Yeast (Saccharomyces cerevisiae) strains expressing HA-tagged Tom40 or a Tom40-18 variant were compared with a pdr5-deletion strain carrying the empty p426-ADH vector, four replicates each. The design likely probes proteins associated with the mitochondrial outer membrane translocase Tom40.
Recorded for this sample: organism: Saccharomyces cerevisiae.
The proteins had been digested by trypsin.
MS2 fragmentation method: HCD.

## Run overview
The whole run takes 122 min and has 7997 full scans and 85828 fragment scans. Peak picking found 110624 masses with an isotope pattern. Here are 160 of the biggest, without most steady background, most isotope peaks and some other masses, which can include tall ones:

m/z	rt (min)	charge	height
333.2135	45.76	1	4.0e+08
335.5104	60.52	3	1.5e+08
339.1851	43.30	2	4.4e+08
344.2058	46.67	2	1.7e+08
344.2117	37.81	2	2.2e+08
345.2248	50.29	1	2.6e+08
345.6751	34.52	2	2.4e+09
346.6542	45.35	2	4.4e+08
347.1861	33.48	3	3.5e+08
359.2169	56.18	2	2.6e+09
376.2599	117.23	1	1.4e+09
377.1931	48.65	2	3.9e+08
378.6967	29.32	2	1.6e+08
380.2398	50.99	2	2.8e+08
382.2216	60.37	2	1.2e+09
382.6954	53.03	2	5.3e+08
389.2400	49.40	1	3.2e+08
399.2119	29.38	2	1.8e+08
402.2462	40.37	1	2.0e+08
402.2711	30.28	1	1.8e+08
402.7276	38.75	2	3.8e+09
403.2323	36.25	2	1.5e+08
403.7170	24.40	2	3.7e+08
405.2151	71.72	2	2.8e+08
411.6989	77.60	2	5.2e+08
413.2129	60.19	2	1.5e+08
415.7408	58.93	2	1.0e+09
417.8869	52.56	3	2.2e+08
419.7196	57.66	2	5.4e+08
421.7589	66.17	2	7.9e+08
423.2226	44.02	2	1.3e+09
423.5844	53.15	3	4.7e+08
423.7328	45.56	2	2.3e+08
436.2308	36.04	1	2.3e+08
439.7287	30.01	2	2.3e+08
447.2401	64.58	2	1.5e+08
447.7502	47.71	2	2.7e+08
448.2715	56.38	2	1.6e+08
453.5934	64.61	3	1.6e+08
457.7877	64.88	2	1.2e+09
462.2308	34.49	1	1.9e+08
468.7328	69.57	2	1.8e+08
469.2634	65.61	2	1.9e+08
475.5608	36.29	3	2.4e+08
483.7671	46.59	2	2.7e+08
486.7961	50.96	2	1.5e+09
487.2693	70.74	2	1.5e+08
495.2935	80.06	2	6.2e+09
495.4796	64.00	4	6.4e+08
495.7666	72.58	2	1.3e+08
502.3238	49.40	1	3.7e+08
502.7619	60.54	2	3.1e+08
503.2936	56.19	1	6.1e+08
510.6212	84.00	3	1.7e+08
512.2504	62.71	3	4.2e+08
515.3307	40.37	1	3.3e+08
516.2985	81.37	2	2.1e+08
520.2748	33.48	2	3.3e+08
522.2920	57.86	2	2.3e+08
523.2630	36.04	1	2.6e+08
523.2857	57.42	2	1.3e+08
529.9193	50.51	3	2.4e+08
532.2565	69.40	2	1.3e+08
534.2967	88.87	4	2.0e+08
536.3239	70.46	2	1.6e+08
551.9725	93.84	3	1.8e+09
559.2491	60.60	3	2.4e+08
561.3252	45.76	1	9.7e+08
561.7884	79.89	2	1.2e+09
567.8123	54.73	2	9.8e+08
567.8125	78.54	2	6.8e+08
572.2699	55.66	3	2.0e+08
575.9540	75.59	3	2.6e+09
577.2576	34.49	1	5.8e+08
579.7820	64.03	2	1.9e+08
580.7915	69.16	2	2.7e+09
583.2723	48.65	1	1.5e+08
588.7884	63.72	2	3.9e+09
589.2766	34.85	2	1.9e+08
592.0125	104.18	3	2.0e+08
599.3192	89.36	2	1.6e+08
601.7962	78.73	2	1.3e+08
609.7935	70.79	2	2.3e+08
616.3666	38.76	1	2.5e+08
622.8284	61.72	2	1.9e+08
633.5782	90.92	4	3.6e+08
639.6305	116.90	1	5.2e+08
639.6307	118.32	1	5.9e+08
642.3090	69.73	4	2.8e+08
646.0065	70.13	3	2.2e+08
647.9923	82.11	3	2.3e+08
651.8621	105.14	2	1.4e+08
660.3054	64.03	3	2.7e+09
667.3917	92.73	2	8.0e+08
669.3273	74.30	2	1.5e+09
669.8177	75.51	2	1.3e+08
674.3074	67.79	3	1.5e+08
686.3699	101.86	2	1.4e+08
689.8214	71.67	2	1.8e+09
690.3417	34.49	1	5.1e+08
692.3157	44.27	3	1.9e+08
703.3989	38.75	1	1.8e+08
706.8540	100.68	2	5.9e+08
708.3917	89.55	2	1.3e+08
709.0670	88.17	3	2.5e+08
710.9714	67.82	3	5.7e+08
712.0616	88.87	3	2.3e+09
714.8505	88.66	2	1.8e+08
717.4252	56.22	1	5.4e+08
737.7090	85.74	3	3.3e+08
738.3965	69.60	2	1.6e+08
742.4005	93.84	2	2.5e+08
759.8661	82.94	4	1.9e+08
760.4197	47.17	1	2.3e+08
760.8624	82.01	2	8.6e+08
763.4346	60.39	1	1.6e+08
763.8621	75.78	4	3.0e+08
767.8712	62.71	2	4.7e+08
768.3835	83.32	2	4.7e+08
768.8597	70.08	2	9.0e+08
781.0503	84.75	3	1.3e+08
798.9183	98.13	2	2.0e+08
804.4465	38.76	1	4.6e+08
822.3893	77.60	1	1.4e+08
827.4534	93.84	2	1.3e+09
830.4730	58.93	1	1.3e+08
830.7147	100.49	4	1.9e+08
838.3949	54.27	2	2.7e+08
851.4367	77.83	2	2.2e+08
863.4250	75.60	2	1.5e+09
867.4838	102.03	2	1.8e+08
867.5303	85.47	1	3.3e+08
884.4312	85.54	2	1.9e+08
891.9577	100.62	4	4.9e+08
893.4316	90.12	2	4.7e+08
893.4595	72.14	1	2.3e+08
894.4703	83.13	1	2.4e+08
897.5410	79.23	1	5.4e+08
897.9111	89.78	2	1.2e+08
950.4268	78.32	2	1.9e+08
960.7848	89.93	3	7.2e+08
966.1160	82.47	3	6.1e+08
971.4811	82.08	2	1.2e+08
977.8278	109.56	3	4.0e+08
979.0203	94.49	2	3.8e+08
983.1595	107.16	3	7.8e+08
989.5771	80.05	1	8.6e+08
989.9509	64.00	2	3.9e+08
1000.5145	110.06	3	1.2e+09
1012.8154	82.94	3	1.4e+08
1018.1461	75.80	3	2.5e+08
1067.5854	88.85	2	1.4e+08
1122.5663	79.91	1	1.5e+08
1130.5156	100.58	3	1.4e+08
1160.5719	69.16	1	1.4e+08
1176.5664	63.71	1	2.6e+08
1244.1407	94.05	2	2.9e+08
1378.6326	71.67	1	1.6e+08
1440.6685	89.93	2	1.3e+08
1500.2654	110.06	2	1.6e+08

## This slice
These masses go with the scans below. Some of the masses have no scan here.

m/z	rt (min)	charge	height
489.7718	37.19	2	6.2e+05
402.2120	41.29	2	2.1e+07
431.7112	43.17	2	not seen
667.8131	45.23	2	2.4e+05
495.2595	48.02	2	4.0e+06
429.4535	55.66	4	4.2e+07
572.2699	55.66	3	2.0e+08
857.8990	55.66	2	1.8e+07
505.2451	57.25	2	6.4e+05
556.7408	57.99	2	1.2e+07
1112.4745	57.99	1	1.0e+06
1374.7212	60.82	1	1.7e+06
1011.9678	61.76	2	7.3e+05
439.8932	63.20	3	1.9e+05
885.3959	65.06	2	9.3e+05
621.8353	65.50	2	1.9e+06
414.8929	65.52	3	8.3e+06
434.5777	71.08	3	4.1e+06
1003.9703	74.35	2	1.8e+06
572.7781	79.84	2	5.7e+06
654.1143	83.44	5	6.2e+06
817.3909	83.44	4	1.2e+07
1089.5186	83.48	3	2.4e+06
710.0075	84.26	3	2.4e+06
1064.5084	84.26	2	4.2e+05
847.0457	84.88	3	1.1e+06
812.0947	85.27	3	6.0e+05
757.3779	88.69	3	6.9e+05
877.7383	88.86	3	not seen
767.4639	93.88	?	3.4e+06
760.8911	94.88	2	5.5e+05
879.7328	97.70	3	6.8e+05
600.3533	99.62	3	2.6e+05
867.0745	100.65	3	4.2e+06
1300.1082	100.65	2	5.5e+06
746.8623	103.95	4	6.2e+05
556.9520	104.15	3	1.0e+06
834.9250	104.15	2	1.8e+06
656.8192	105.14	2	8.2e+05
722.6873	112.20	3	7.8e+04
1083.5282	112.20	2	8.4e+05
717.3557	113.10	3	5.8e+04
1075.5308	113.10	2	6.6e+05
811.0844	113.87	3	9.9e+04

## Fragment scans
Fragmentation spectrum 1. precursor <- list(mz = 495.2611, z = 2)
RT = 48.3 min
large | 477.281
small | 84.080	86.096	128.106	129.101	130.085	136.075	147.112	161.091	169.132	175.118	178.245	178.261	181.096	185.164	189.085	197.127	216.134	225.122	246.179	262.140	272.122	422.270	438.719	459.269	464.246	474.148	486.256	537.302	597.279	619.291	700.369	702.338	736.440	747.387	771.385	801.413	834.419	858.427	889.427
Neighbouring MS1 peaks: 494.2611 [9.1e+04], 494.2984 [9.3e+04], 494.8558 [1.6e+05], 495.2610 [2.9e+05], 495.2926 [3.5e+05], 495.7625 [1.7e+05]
Peak labels: 147.112 y1, 262.140 y2, 747.387 y6, 438.719 y7^2, 486.256 b4, 129.101 y1-H2O, 130.085 y1-NH3, 858.427 y7-H2O, 225.122 b2-H2O, 84.080 immonium K-NH3, 86.096 immonium L/I
Sequence: LEDKLEDK, 0.75 or LEKDLEDK, 0.05

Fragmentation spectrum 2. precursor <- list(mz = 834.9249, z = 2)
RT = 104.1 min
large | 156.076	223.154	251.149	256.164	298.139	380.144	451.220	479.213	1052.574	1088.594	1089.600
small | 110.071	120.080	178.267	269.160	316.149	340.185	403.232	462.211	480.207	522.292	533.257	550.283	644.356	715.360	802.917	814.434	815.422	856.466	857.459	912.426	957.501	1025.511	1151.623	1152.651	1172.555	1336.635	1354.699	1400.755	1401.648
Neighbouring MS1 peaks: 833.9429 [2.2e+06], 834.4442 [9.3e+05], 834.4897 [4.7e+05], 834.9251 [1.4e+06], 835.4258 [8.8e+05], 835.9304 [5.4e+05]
Peak labels: 156.076 y1, 269.160 y2, 957.501 y8, 251.149 b2, 912.426 b8, 1025.511 b9, 1172.555 b10, 1354.699 y12-CH4SO, 1401.648 y12-NH3, 223.154 a2, 802.917 p-CH4SO^2, 110.071 immonium H, 120.080 immonium F
Sequence: HLNM(ox)TVAELFLDIH, 0.99

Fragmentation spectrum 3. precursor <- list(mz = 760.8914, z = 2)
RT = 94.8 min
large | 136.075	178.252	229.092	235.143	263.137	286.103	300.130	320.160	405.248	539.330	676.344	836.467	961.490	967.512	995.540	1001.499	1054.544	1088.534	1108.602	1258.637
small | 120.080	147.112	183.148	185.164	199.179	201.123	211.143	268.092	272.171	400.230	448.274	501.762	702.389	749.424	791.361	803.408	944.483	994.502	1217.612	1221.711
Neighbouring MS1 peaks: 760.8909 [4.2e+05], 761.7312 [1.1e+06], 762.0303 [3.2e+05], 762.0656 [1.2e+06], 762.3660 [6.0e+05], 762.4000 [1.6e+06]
Peak labels: 272.171 y2, 400.230 y3, 676.344 y5, 791.361 y6, 1001.499 y8, 1088.534 y9, 1258.637 y11, 263.137 b2, 320.160 b3, 235.143 a2, 183.148 internal PL-CO, 201.123 internal IS, 211.143 internal PL, 120.080 immonium F, 136.075 immonium Y
Sequence: VYGISPLDFEQPR, 0.99

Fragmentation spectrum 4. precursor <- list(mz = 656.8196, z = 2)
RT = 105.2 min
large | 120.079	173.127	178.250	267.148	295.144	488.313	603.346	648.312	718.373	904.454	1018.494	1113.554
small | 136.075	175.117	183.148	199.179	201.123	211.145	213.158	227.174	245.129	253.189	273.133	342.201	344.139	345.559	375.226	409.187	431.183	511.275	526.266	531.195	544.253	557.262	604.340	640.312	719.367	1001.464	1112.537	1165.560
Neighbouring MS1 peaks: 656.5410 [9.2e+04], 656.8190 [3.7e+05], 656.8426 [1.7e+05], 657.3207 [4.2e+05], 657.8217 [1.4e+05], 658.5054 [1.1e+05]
Peak labels: 175.117 y1, 488.313 y4, 603.346 y5, 718.373 y6, 904.454 y7, 1018.494 y8, 1165.560 y9, 295.144 b2, 409.187 b3, 1001.464 y8-NH3, 267.148 a2, 648.312 p-NH3^2, 173.127 internal IS-CO, 199.179 internal II-CO, 201.123 internal IS, 227.174 internal II, 342.201 internal DII, 120.079 immonium F
Sequence: FFNWDDIISR, 0.99

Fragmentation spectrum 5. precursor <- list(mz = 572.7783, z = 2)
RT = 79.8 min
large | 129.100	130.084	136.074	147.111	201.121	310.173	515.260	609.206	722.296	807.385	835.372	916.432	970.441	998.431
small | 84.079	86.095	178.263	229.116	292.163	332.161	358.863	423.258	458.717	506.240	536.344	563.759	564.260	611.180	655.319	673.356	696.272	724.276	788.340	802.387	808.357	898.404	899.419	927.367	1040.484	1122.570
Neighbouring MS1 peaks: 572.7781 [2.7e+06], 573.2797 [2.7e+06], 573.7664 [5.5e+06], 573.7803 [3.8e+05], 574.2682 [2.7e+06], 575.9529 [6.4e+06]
Peak labels: 147.111 y1, 310.173 y2, 423.258 y3, 536.344 y4, 673.356 y5, 802.387 y6, 916.432 y7, 458.717 y7^2, 515.260 y8^2, 229.116 b2, 609.206 b5, 722.296 b6, 835.372 b7, 998.431 b8, 129.100 y1-H2O, 130.084 y1-NH3, 292.163 y2-H2O, 201.121 a2, 970.441 a8, 563.759 p-H2O^2, 564.260 p-NH3^2, 84.079 immonium K-NH3, 86.095 immonium L/I, 136.074 immonium Y
Sequence: DINEDILYK, carrying a sodium ion in place of a proton (+21.982 Da) at an undetermined site, 0.90

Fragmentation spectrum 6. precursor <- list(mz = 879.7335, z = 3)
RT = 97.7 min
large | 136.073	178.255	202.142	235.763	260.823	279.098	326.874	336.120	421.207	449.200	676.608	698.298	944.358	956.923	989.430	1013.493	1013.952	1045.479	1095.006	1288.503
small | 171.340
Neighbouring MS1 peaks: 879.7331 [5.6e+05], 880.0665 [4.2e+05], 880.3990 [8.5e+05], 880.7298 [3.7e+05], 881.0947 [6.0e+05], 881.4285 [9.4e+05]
Peak labels: 698.298 y5, 1288.503 y10, 1045.479 y19^2, 1095.006 y20^2, 279.098 b2, 336.120 b3, 449.200 b4, 421.207 a4, 136.073 immonium Y
Sequence: YDGIVLATMGAGSLPEEVNETC(pam)M(ox)K with a sodium ion in place of a proton (+21.982 Da) (unlocalised), 0.40

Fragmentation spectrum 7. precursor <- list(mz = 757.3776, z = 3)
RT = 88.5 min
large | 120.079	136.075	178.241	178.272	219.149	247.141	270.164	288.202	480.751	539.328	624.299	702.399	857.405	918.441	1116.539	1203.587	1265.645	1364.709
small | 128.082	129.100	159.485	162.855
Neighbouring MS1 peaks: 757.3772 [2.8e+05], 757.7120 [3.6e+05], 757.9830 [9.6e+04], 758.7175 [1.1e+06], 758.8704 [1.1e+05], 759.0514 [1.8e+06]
Peak labels: -
Sequence: not identified

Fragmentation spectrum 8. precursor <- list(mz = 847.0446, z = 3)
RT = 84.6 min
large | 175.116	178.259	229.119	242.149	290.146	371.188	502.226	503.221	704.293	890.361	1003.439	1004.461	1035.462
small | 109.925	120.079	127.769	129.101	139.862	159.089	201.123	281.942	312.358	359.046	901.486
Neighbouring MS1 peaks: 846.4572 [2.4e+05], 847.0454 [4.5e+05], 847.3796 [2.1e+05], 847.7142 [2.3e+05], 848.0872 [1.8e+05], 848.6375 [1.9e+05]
Peak labels: 175.116 y1, 290.146 y2, 502.226 y4, 704.293 y6, 890.361 y7, 1003.439 y8, 242.149 b2, 371.188 b3, 201.123 internal EV-CO, 229.119 internal EV, 159.089 immonium W
Sequence: IQEVPHEGPM[+15.9949]C[+71.0371]DLLWSDPDDR, 0.60 or LQEVPHEGPM[+15.9949]C[+71.0371]DLLWSDPDDR, 0.30

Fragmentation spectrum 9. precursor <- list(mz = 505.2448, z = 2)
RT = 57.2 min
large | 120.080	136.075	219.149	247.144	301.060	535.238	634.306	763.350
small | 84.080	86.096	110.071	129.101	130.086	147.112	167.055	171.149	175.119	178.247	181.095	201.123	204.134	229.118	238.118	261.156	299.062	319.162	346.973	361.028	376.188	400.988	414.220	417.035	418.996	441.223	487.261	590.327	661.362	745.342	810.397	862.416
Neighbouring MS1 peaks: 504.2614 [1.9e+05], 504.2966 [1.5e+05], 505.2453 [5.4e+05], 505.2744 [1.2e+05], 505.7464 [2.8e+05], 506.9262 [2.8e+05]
Peak labels: 147.112 y1, 204.134 y2, 319.162 y3, 535.238 y5, 634.306 y6, 763.350 y7, 862.416 y8, 247.144 b2, 376.188 b3, 129.101 y1-H2O, 130.086 y1-NH3, 745.342 y7-H2O, 219.149 a2, 201.123 internal VE-CO, 229.118 internal VE, 84.080 immonium K-NH3, 120.080 immonium F
Sequence: FVEVSEDGK, 0.99

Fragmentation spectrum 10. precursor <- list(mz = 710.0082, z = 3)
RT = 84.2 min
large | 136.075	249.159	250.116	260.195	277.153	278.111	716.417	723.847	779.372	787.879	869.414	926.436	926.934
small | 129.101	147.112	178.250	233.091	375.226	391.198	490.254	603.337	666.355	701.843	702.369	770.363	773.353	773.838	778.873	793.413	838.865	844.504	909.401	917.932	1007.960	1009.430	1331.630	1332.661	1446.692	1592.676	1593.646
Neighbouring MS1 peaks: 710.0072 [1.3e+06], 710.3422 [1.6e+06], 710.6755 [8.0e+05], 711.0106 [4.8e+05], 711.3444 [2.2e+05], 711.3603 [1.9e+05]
Peak labels: 147.112 y1, 260.195 y2, 375.226 y3, 490.254 y4, 603.337 y5, 716.417 y6, 844.504 y7, 1446.692 y12, 723.847 y12^2, 787.879 y13^2, 869.414 y14^2, 926.436 y15^2, 1007.960 y16^2, 277.153 b2, 391.198 b3, 129.101 y1-H2O, 778.873 y13-H2O^2, 779.372 y13-NH3^2, 917.932 y15-NH3^2, 249.159 a2, 250.116 internal YN-CO, 278.111 internal YN, 136.075 immonium Y, 926.934 y15^2 13C
Sequence: LYNYQDDENEKLIDDLK, 0.99

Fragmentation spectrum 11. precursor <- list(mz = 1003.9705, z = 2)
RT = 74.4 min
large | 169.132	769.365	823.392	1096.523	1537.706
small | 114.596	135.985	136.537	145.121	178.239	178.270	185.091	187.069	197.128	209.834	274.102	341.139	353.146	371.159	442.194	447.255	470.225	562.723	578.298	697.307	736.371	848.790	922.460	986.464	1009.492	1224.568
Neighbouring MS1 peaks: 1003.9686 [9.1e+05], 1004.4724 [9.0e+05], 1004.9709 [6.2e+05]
Peak labels: 447.255 y4, 578.298 y5, 736.371 y7, 823.392 y8, 922.460 y9, 1009.492 y10, 1096.523 y11, 1224.568 y12, 1537.706 y15, 769.365 y15^2, 187.069 b2, 274.102 b3, 371.159 b4, 470.225 b5, 353.146 b4-H2O, 169.132 internal PV-CO, 185.091 internal SP, 197.128 internal PV, 442.194 internal PSEQ
Sequence: DASPVPSEQSSVSSAMSNVK, 0.99

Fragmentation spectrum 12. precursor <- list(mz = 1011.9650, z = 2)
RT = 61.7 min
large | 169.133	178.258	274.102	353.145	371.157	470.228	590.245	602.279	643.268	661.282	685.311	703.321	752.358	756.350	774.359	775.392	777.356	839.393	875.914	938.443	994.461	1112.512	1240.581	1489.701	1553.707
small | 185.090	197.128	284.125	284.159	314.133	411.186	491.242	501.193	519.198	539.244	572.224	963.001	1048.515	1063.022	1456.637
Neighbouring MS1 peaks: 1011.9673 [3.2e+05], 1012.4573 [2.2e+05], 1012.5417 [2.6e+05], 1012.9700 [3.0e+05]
Relative to scan 11, this peptide measures about 15.99 Da heavier. Recurring here: scan 11's b3, b4 and b5. Shifted by that mass: that scan's y7 to 752.358, y8 to 839.393, y9 to 938.443, y11 to 1112.512, y12 to 1240.581.
Peak labels: 752.358 y7, 839.393 y8, 938.443 y9, 1112.512 y11, 1240.581 y12, 685.311 y13^2, 1456.637 y14, 1553.707 y15, 777.356 y15^2, 274.102 b3, 371.157 b4, 470.228 b5, 775.392 y8-CH4SO, 1489.701 y15-CH4SO, 353.145 b4-H2O, 169.133 internal PV-CO, 185.090 internal SP, 197.128 internal PV, 284.159 internal SPV, 314.133 internal PSE
Sequence: DASPVPSEQSSVSSAM(ox)SNVK, 0.99

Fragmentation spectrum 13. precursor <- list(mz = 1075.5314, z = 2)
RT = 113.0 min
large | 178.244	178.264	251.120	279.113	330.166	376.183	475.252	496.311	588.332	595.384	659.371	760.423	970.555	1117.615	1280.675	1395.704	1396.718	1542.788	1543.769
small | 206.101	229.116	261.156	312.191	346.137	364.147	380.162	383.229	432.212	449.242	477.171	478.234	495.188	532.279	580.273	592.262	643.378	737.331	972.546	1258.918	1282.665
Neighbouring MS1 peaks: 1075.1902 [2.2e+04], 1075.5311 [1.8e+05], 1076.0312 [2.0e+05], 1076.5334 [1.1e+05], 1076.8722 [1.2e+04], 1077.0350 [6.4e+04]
Peak labels: 261.156 y2, 376.183 y3, 475.252 y4, 588.332 y5, 659.371 y6, 760.423 y7, 970.555 y9, 1117.615 y10, 1280.675 y11, 1395.704 y12, 1542.788 y13, 279.113 b2, 380.162 b3, 495.188 b4, 737.331 b6-H2O, 251.120 a2, 229.116 internal DL, 312.191 internal PIT, 330.166 internal TDL, 346.137 internal FTD-H2O, 364.147 internal FTD, 383.229 internal PITA, 496.311 internal PITAL, 595.384 internal PITALV, 1396.718 y12 13C
Sequence: MFTDLFDYFPITALVDNK, 0.99

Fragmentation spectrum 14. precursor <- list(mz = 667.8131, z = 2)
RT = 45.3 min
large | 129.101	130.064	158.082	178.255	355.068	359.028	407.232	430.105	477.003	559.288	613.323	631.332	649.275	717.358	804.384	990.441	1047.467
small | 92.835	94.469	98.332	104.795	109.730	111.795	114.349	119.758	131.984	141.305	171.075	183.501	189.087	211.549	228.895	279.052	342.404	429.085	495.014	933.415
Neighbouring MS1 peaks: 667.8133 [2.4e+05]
Peak labels: 559.288 y5, 717.358 y7, 804.384 y8, 933.415 y9, 990.441 y10, 1047.467 y11, 189.087 b2, 171.075 b2-H2O
Sequence: STVGGESGTPDTAR, 0.99

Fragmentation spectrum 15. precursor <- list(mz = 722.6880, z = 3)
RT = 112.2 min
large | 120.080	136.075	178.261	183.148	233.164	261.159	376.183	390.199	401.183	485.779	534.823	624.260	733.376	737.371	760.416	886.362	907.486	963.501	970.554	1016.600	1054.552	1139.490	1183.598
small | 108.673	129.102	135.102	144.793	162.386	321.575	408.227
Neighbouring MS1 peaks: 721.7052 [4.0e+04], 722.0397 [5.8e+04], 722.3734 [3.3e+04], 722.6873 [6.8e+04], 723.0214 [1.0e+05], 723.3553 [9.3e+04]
Compared with scan 13, the neutral mass is about 15.99 Da heavier. Recurring here: scan 13's y2, y3, y7 and y9.
Peak labels: 261.159 y2, 376.183 y3, 760.416 y7, 970.554 y9, 485.779 y9^2, 624.260 b5, 886.362 b7, 129.102 y1-H2O, 120.080 immonium F, 136.075 immonium Y
Sequence: M(ox)FTDLFDYFPITALVDNK, 0.90

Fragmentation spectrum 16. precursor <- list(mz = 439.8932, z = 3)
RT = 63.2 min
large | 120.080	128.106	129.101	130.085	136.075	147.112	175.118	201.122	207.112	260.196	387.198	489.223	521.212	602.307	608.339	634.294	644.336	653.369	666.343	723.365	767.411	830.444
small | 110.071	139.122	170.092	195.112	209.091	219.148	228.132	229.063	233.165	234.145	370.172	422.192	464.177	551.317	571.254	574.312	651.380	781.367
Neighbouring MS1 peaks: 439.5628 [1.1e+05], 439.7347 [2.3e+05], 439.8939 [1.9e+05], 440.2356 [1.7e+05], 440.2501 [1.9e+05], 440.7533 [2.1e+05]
Peak labels: 147.112 y1, 260.196 y2, 830.444 y7, 602.307 y10^2, 129.101 y1-H2O, 130.085 y1-NH3, 229.063 b2-NH3
Sequence: NMNKPC[+71.0371]ALDLK, 0.90

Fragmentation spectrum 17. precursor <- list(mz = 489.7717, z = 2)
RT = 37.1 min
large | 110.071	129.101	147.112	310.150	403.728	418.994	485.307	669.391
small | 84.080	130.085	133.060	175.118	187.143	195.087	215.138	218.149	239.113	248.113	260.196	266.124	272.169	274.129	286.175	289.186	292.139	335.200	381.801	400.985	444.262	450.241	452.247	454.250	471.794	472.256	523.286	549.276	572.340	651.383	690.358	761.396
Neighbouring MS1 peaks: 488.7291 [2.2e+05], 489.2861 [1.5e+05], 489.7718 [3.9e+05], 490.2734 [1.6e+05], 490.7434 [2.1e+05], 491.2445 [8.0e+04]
Peak labels: 147.112 y1, 218.149 y2, 289.186 y3, 485.307 y5, 572.340 y6, 669.391 y7, 335.200 y7^2, 403.728 y8^2, 454.250 y9^2, 310.150 b3, 690.358 b7, 761.396 b8, 129.101 y1-H2O, 130.085 y1-NH3, 651.383 y7-H2O, 292.139 b3-H2O, 239.113 internal TH, 452.247 internal PSPVA, 523.286 internal PSPVAA, 84.080 immonium K-NH3, 110.071 immonium H
Sequence: ATHPSPVAAK, 0.99

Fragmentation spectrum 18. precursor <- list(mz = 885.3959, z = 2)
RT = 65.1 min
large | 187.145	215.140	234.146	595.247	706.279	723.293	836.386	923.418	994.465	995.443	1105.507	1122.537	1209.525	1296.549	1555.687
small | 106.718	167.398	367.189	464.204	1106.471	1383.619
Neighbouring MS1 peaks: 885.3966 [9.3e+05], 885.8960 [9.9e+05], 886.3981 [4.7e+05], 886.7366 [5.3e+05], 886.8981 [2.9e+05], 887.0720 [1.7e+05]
Peak labels: 234.146 y2, 464.204 y4, 595.247 y5, 723.293 y6, 836.386 y7, 923.418 y8, 994.465 y9, 1209.525 y11, 1296.549 y12, 1383.619 y13, 215.140 b2, 706.279 y6-NH3, 187.145 a2
Sequence: TLGDSSSQASLQMDDSK, 0.99

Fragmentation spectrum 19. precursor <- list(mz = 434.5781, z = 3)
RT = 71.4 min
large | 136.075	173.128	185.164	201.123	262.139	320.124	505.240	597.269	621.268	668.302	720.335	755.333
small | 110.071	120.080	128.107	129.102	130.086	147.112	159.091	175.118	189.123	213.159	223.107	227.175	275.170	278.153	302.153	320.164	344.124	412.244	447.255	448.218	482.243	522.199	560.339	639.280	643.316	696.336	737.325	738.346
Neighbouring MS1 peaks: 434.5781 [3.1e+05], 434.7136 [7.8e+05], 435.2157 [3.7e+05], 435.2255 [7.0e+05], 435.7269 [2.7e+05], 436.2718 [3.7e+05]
Peak labels: 147.112 y1, 275.170 y3, 447.255 y5, 560.339 y6, 643.316 b6, 129.102 y1-H2O, 130.086 y1-NH3, 110.071 immonium H, 136.075 immonium Y
Sequence: YHIGTAVLTAAGK, 0.90

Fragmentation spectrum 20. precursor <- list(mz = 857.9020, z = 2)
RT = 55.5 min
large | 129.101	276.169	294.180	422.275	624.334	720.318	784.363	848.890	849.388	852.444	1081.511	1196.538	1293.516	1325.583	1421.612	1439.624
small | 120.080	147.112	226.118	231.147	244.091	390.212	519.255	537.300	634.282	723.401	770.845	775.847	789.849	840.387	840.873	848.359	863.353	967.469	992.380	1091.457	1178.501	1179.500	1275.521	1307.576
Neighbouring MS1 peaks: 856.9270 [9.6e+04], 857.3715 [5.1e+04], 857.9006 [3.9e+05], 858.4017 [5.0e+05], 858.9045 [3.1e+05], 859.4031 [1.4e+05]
Peak labels: 147.112 y1, 294.180 y2, 422.275 y3, 537.300 y4, 624.334 y5, 723.401 y6, 852.444 y7, 967.469 y8, 1081.511 y9, 1196.538 y10, 1325.583 y11, 1439.624 y12, 720.318 y12^2, 784.363 y13^2, 276.169 b2, 390.212 b3, 519.255 b4, 634.282 b5, 863.353 b7, 1091.457 b9, 1178.501 b10, 1293.516 b11, 1421.612 b12, 129.101 y1-H2O, 1179.500 y10-NH3, 1307.576 y11-H2O, 1275.521 b11-H2O, 775.847 b13-H2O^2, 848.890 p-H2O^2, 849.388 p-NH3^2, 244.091 internal NE, 120.080 immonium F
Sequence: FKNEDNDEVSDKFK, 0.99

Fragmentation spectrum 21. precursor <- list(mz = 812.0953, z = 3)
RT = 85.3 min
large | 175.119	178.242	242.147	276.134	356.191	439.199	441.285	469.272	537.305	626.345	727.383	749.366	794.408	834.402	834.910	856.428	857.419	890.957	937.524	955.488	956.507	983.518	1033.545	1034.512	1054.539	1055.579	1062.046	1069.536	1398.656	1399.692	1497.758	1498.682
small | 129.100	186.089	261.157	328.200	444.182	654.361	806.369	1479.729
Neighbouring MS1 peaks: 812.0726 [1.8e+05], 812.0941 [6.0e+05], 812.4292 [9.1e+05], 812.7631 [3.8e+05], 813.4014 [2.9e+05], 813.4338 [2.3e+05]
Peak labels: 175.119 y1, 626.345 y5, 727.383 y6, 856.428 y7, 955.488 y8, 1398.656 y12, 1497.758 y13, 749.366 y13^2, 890.957 y16^2, 983.518 y18^2, 242.147 b3, 469.272 b6, 654.361 b8, 1479.729 y13-H2O, 186.089 internal GQ, 356.191 internal GQIG
Sequence: LAGAGVGQIGIVDNDVVETSNLHR, 0.90

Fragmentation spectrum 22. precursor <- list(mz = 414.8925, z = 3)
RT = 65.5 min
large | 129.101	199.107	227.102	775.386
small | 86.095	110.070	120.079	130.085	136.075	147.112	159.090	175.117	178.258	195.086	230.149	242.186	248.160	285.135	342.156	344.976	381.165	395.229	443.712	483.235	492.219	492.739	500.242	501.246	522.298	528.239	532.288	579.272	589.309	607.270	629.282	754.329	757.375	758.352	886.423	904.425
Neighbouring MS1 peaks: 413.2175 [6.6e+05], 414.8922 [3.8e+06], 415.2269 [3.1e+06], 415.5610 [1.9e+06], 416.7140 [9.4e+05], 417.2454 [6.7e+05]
Peak labels: 147.112 y1, 248.160 y2, 395.229 y3, 532.288 y4, 589.309 y5, 775.386 y6, 904.425 y7, 501.246 y8^2, 242.186 b2, 129.101 y1-H2O, 130.085 y1-NH3, 230.149 y2-H2O, 757.375 y6-H2O, 758.352 y6-NH3, 886.423 y7-H2O, 443.712 y7-H2O^2, 195.086 internal GH, 199.107 internal PE-CO, 227.102 internal PE, 285.135 internal HF, 342.156 internal GHF, 381.165 internal WGH, 754.329 internal PEWGHF, 86.095 immonium L/I, 110.070 immonium H, 120.079 immonium F, 159.090 immonium W
Sequence: LKPEWGHFTK, 0.99

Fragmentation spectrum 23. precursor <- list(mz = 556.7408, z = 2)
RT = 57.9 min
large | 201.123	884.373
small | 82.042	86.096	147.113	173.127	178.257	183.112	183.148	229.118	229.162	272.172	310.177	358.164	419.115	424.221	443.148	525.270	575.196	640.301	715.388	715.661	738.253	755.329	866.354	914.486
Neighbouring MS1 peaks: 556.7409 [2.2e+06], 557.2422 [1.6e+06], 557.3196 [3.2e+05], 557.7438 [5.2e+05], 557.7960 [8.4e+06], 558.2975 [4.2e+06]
Peak labels: 147.113 y1, 310.177 y2, 424.221 y3, 525.270 y4, 640.301 y5, 755.329 y6, 884.373 y7, 229.118 b2, 358.164 b3, 866.354 y7-H2O, 201.123 a2, 86.096 immonium L/I
Sequence: DIEDDTNYK, 0.99

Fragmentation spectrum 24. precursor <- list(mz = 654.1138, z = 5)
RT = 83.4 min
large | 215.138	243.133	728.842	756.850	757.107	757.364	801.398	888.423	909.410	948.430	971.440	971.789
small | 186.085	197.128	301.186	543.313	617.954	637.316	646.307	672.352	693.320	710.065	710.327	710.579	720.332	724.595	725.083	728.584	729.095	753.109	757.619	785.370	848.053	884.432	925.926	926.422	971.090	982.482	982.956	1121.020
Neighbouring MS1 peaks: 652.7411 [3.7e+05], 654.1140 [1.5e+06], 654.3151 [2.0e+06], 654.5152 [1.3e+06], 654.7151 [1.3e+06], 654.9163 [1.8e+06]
Peak labels: 301.186 y3, 543.313 y5, 672.352 y6, 801.398 y7, 948.430 y8, 1121.020 y19^2, 909.410 y23^3, 243.133 b2, 884.432 y8-CH4SO, 215.138 a2, 186.085 internal GQ
Sequence: LELGQGQYHSIEHYALHDNIM(ox)EEIEGPK, 0.90

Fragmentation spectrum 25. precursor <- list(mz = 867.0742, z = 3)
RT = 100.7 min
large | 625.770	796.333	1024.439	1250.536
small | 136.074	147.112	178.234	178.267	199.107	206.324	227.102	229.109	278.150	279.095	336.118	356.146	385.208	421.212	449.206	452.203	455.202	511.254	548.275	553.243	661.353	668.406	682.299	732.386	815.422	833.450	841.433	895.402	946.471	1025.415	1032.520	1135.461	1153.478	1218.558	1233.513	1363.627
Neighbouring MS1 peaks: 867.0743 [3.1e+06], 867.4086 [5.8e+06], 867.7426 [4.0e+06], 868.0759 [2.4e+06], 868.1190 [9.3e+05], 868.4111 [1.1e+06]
Peak labels: 147.112 y1, 278.150 y2, 452.203 y3, 553.243 y4, 682.299 y5, 796.333 y6, 895.402 y7, 1024.439 y8, 1153.478 y9, 1250.536 y10, 625.770 y10^2, 1363.627 y11, 1218.558 y23^2, 279.095 b2, 336.118 b3, 449.206 b4, 548.275 b5, 661.353 b6, 732.386 b7, 833.450 b8, 1135.461 y9-H2O, 1233.513 y10-NH3, 815.422 b8-H2O, 946.471 b9-H2O, 199.107 internal PE-CO, 227.102 internal PE, 356.146 internal PEE, 385.208 internal DGIV, 136.074 immonium Y
Sequence: YDGIVLATMGAGSLPEEVNETC[+71.0371]MK, 0.90

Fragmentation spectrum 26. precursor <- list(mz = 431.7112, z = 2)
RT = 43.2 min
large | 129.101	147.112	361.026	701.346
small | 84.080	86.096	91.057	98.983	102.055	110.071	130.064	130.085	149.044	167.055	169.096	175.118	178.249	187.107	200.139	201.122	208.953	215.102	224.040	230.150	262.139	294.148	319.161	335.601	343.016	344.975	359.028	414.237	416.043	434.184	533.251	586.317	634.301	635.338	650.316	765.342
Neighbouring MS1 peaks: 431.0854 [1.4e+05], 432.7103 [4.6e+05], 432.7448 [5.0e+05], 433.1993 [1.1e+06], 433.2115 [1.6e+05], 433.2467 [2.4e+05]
Peak labels: 147.112 y1, 262.139 y2, 319.161 y3, 434.184 y4, 533.251 y5, 634.301 y6, 129.101 y1-H2O, 130.085 y1-NH3, 102.055 a1, 201.122 a2, 84.080 immonium K-NH3
Sequence: EVTVDGDK, 0.99

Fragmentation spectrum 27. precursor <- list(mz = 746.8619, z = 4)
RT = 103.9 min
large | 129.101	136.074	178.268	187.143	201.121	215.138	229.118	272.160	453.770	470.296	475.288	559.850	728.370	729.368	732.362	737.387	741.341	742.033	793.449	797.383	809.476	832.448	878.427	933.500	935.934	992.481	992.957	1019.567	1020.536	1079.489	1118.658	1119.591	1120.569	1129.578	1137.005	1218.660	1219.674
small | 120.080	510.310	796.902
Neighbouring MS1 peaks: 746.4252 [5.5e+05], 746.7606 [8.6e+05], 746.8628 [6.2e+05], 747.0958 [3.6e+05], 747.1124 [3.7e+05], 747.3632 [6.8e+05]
Peak labels: 793.449 y6, 732.362 y12^2, 878.427 y14^2, 935.934 y15^2, 992.481 y16^2, 1079.489 y17^2, 1137.005 y18^2, 215.138 b2, 272.160 b3, 129.101 y1-H2O, 187.143 a2, 120.080 immonium F, 136.074 immonium Y
Sequence: TLGVIDIDC[+71.0371]LDYEGFDHVDKEFLEK, 0.90

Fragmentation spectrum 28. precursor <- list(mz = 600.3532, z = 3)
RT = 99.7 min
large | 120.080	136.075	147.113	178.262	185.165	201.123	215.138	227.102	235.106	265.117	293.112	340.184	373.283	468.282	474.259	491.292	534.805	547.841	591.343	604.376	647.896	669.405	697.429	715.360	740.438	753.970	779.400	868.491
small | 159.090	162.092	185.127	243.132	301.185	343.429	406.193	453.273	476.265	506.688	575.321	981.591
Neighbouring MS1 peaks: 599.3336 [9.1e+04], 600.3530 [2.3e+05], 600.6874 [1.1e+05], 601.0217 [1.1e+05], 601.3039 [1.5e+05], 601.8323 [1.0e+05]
Peak labels: 669.405 y6, 740.438 y7, 868.491 y8, 981.591 y9, 491.292 y9^2, 547.841 y10^2, 604.376 y11^2, 647.896 y12^2, 697.429 y13^2, 753.970 y14^2, 293.112 b2, 406.193 b3, 265.117 a2, 201.123 internal SL, 215.138 internal EI-CO, 243.132 internal EI, 136.075 immonium Y
Sequence: YEIVSLLLQAPKPTAR, 0.99

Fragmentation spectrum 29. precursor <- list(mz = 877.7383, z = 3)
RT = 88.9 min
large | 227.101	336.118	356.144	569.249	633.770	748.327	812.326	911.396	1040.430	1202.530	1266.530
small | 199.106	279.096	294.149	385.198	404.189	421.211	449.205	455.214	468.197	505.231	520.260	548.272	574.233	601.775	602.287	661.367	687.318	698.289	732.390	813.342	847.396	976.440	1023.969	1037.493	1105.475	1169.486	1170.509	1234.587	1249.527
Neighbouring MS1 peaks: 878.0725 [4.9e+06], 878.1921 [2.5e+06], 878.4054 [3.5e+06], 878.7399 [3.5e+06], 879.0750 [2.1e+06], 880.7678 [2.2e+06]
Relative to scan 25, the neutral mass is about 31.99 Da heavier. Shared peaks include that scan's b2, b3, b4, b5, b6 and b7.
Peak labels: 294.149 y2, 468.197 y3, 569.249 y4, 698.289 y5, 812.326 y6, 911.396 y7, 1040.430 y8, 1169.486 y9, 1266.530 y10, 633.770 y10^2, 1234.587 y23^2, 279.096 b2, 336.118 b3, 449.205 b4, 548.272 b5, 661.367 b6, 732.390 b7, 1037.493 b10, 748.327 y6-CH4SO, 847.396 y7-CH4SO, 976.440 y8-CH4SO, 1202.530 y10-CH4SO, 1249.527 y10-NH3, 601.775 y10-CH4SO^2, 421.211 a4, 199.106 internal PE-CO, 227.101 internal PE, 356.144 internal PEE, 455.214 internal PEEV
Sequence: YDGIVLATM[+15.9949]GAGSLPEEVNETC[+71.0371]M[+15.9949]K, 0.90

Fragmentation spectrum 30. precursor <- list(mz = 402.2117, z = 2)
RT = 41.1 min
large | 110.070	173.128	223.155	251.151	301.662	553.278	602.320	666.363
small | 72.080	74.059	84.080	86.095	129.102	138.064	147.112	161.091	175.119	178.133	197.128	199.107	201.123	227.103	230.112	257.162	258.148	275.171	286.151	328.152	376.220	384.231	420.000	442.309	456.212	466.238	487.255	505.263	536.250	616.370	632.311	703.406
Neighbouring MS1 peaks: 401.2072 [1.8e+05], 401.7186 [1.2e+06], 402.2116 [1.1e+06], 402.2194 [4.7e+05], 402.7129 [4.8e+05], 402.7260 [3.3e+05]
Peak labels: 175.119 y1, 466.238 y4, 553.278 y5, 666.363 y6, 251.151 b2, 536.250 y5-NH3, 223.155 a2, 86.095 immonium L/I, 110.070 immonium H
Sequence: HLSSGFR, 0.95

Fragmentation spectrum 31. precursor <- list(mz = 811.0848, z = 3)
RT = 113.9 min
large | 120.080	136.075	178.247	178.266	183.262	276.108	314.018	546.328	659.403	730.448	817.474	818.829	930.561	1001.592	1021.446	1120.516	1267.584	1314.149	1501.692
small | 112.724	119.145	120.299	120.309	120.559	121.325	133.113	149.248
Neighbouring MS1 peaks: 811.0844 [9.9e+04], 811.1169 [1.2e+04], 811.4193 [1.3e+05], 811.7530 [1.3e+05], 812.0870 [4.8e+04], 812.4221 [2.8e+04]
Peak labels: 546.328 y6, 659.403 y7, 730.448 y8, 817.474 y9, 930.561 y10, 1001.592 y11, 1021.446 b9, 1120.516 b10, 1267.584 b11, 1501.692 b13, 120.080 immonium F, 136.075 immonium Y
Sequence: KDSAFIEDDVFYAISALAASLGK, 0.90

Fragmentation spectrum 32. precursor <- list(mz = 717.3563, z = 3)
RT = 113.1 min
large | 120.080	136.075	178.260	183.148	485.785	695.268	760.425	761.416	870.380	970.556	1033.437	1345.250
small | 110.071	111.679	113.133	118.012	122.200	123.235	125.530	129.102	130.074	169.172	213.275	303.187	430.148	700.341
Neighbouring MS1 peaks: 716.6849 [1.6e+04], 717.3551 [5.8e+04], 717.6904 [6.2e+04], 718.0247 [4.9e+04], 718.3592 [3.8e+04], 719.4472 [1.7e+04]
Against scan 15, this peptide measures about 16.00 Da lighter. The peaks in common include that scan's y7, y9 and y9^2. Shifted by that mass: scan 15's b7 to 870.380.
Peak labels: 760.425 y7, 970.556 y9, 485.785 y9^2, 870.380 b7, 1033.437 b8, 129.102 y1-H2O, 120.080 immonium F, 136.075 immonium Y
Sequence: MFTDLFDYFPITALVDNK, 0.60

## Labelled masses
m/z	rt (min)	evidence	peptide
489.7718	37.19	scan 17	ATHPSPVAAK
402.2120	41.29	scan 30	HLSSGFR
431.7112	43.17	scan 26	EVTVDGDK
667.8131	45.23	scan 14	STVGGESGTPDTAR
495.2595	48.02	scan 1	LEDKLEDK (uncertain)
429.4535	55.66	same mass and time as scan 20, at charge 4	FKNEDNDEVSDKFK
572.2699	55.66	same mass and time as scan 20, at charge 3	FKNEDNDEVSDKFK
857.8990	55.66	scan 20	FKNEDNDEVSDKFK
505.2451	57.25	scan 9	FVEVSEDGK
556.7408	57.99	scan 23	DIEDDTNYK
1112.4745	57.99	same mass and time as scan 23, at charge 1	DIEDDTNYK
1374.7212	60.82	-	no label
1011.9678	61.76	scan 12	DASPVPSEQSSVSSAM(ox)SNVK
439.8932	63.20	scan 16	NMNKPC[+71.0371]ALDLK
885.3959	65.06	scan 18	TLGDSSSQASLQMDDSK
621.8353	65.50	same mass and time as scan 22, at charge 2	LKPEWGHFTK
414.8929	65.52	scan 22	LKPEWGHFTK
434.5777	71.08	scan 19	YHIGTAVLTAAGK
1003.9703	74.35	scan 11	DASPVPSEQSSVSSAMSNVK
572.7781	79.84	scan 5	DINEDILYK with a sodium ion in place of a proton (+21.982 Da); the site is not settled
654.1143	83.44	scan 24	LELGQGQYHSIEHYALHDNIM(ox)EEIEGPK
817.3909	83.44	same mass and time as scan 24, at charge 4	LELGQGQYHSIEHYALHDNIM(ox)EEIEGPK
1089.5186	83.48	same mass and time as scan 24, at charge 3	LELGQGQYHSIEHYALHDNIM(ox)EEIEGPK
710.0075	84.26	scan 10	LYNYQDDENEKLIDDLK
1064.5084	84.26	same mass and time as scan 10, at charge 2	LYNYQDDENEKLIDDLK
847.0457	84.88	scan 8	IQEVPHEGPM[+15.9949]C[+71.0371]DLLWSDPDDR (I or L uncertain)
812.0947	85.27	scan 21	LAGAGVGQIGIVDNDVVETSNLHR
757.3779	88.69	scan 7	no label
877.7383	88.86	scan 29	YDGIVLATM[+15.9949]GAGSLPEEVNETC[+71.0371]M[+15.9949]K
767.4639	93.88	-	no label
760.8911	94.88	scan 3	VYGISPLDFEQPR
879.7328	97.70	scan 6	YDGIVLATMGAGSLPEEVNETC(pam)M(ox)K with a sodium ion in place of a proton (+21.982 Da) (unlocalised) (only a guess)
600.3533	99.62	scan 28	YEIVSLLLQAPKPTAR
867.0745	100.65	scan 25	YDGIVLATMGAGSLPEEVNETC[+71.0371]MK
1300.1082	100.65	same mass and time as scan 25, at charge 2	YDGIVLATMGAGSLPEEVNETC[+71.0371]MK
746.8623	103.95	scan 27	TLGVIDIDC[+71.0371]LDYEGFDHVDKEFLEK
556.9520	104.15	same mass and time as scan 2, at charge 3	HLNM(ox)TVAELFLDIH
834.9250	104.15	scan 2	HLNM(ox)TVAELFLDIH
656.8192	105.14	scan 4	FFNWDDIISR
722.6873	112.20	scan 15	M(ox)FTDLFDYFPITALVDNK
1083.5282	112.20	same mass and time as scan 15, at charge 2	M(ox)FTDLFDYFPITALVDNK
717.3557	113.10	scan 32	MFTDLFDYFPITALVDNK (uncertain)
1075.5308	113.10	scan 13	MFTDLFDYFPITALVDNK
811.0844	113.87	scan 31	KDSAFIEDDVFYAISALAASLGK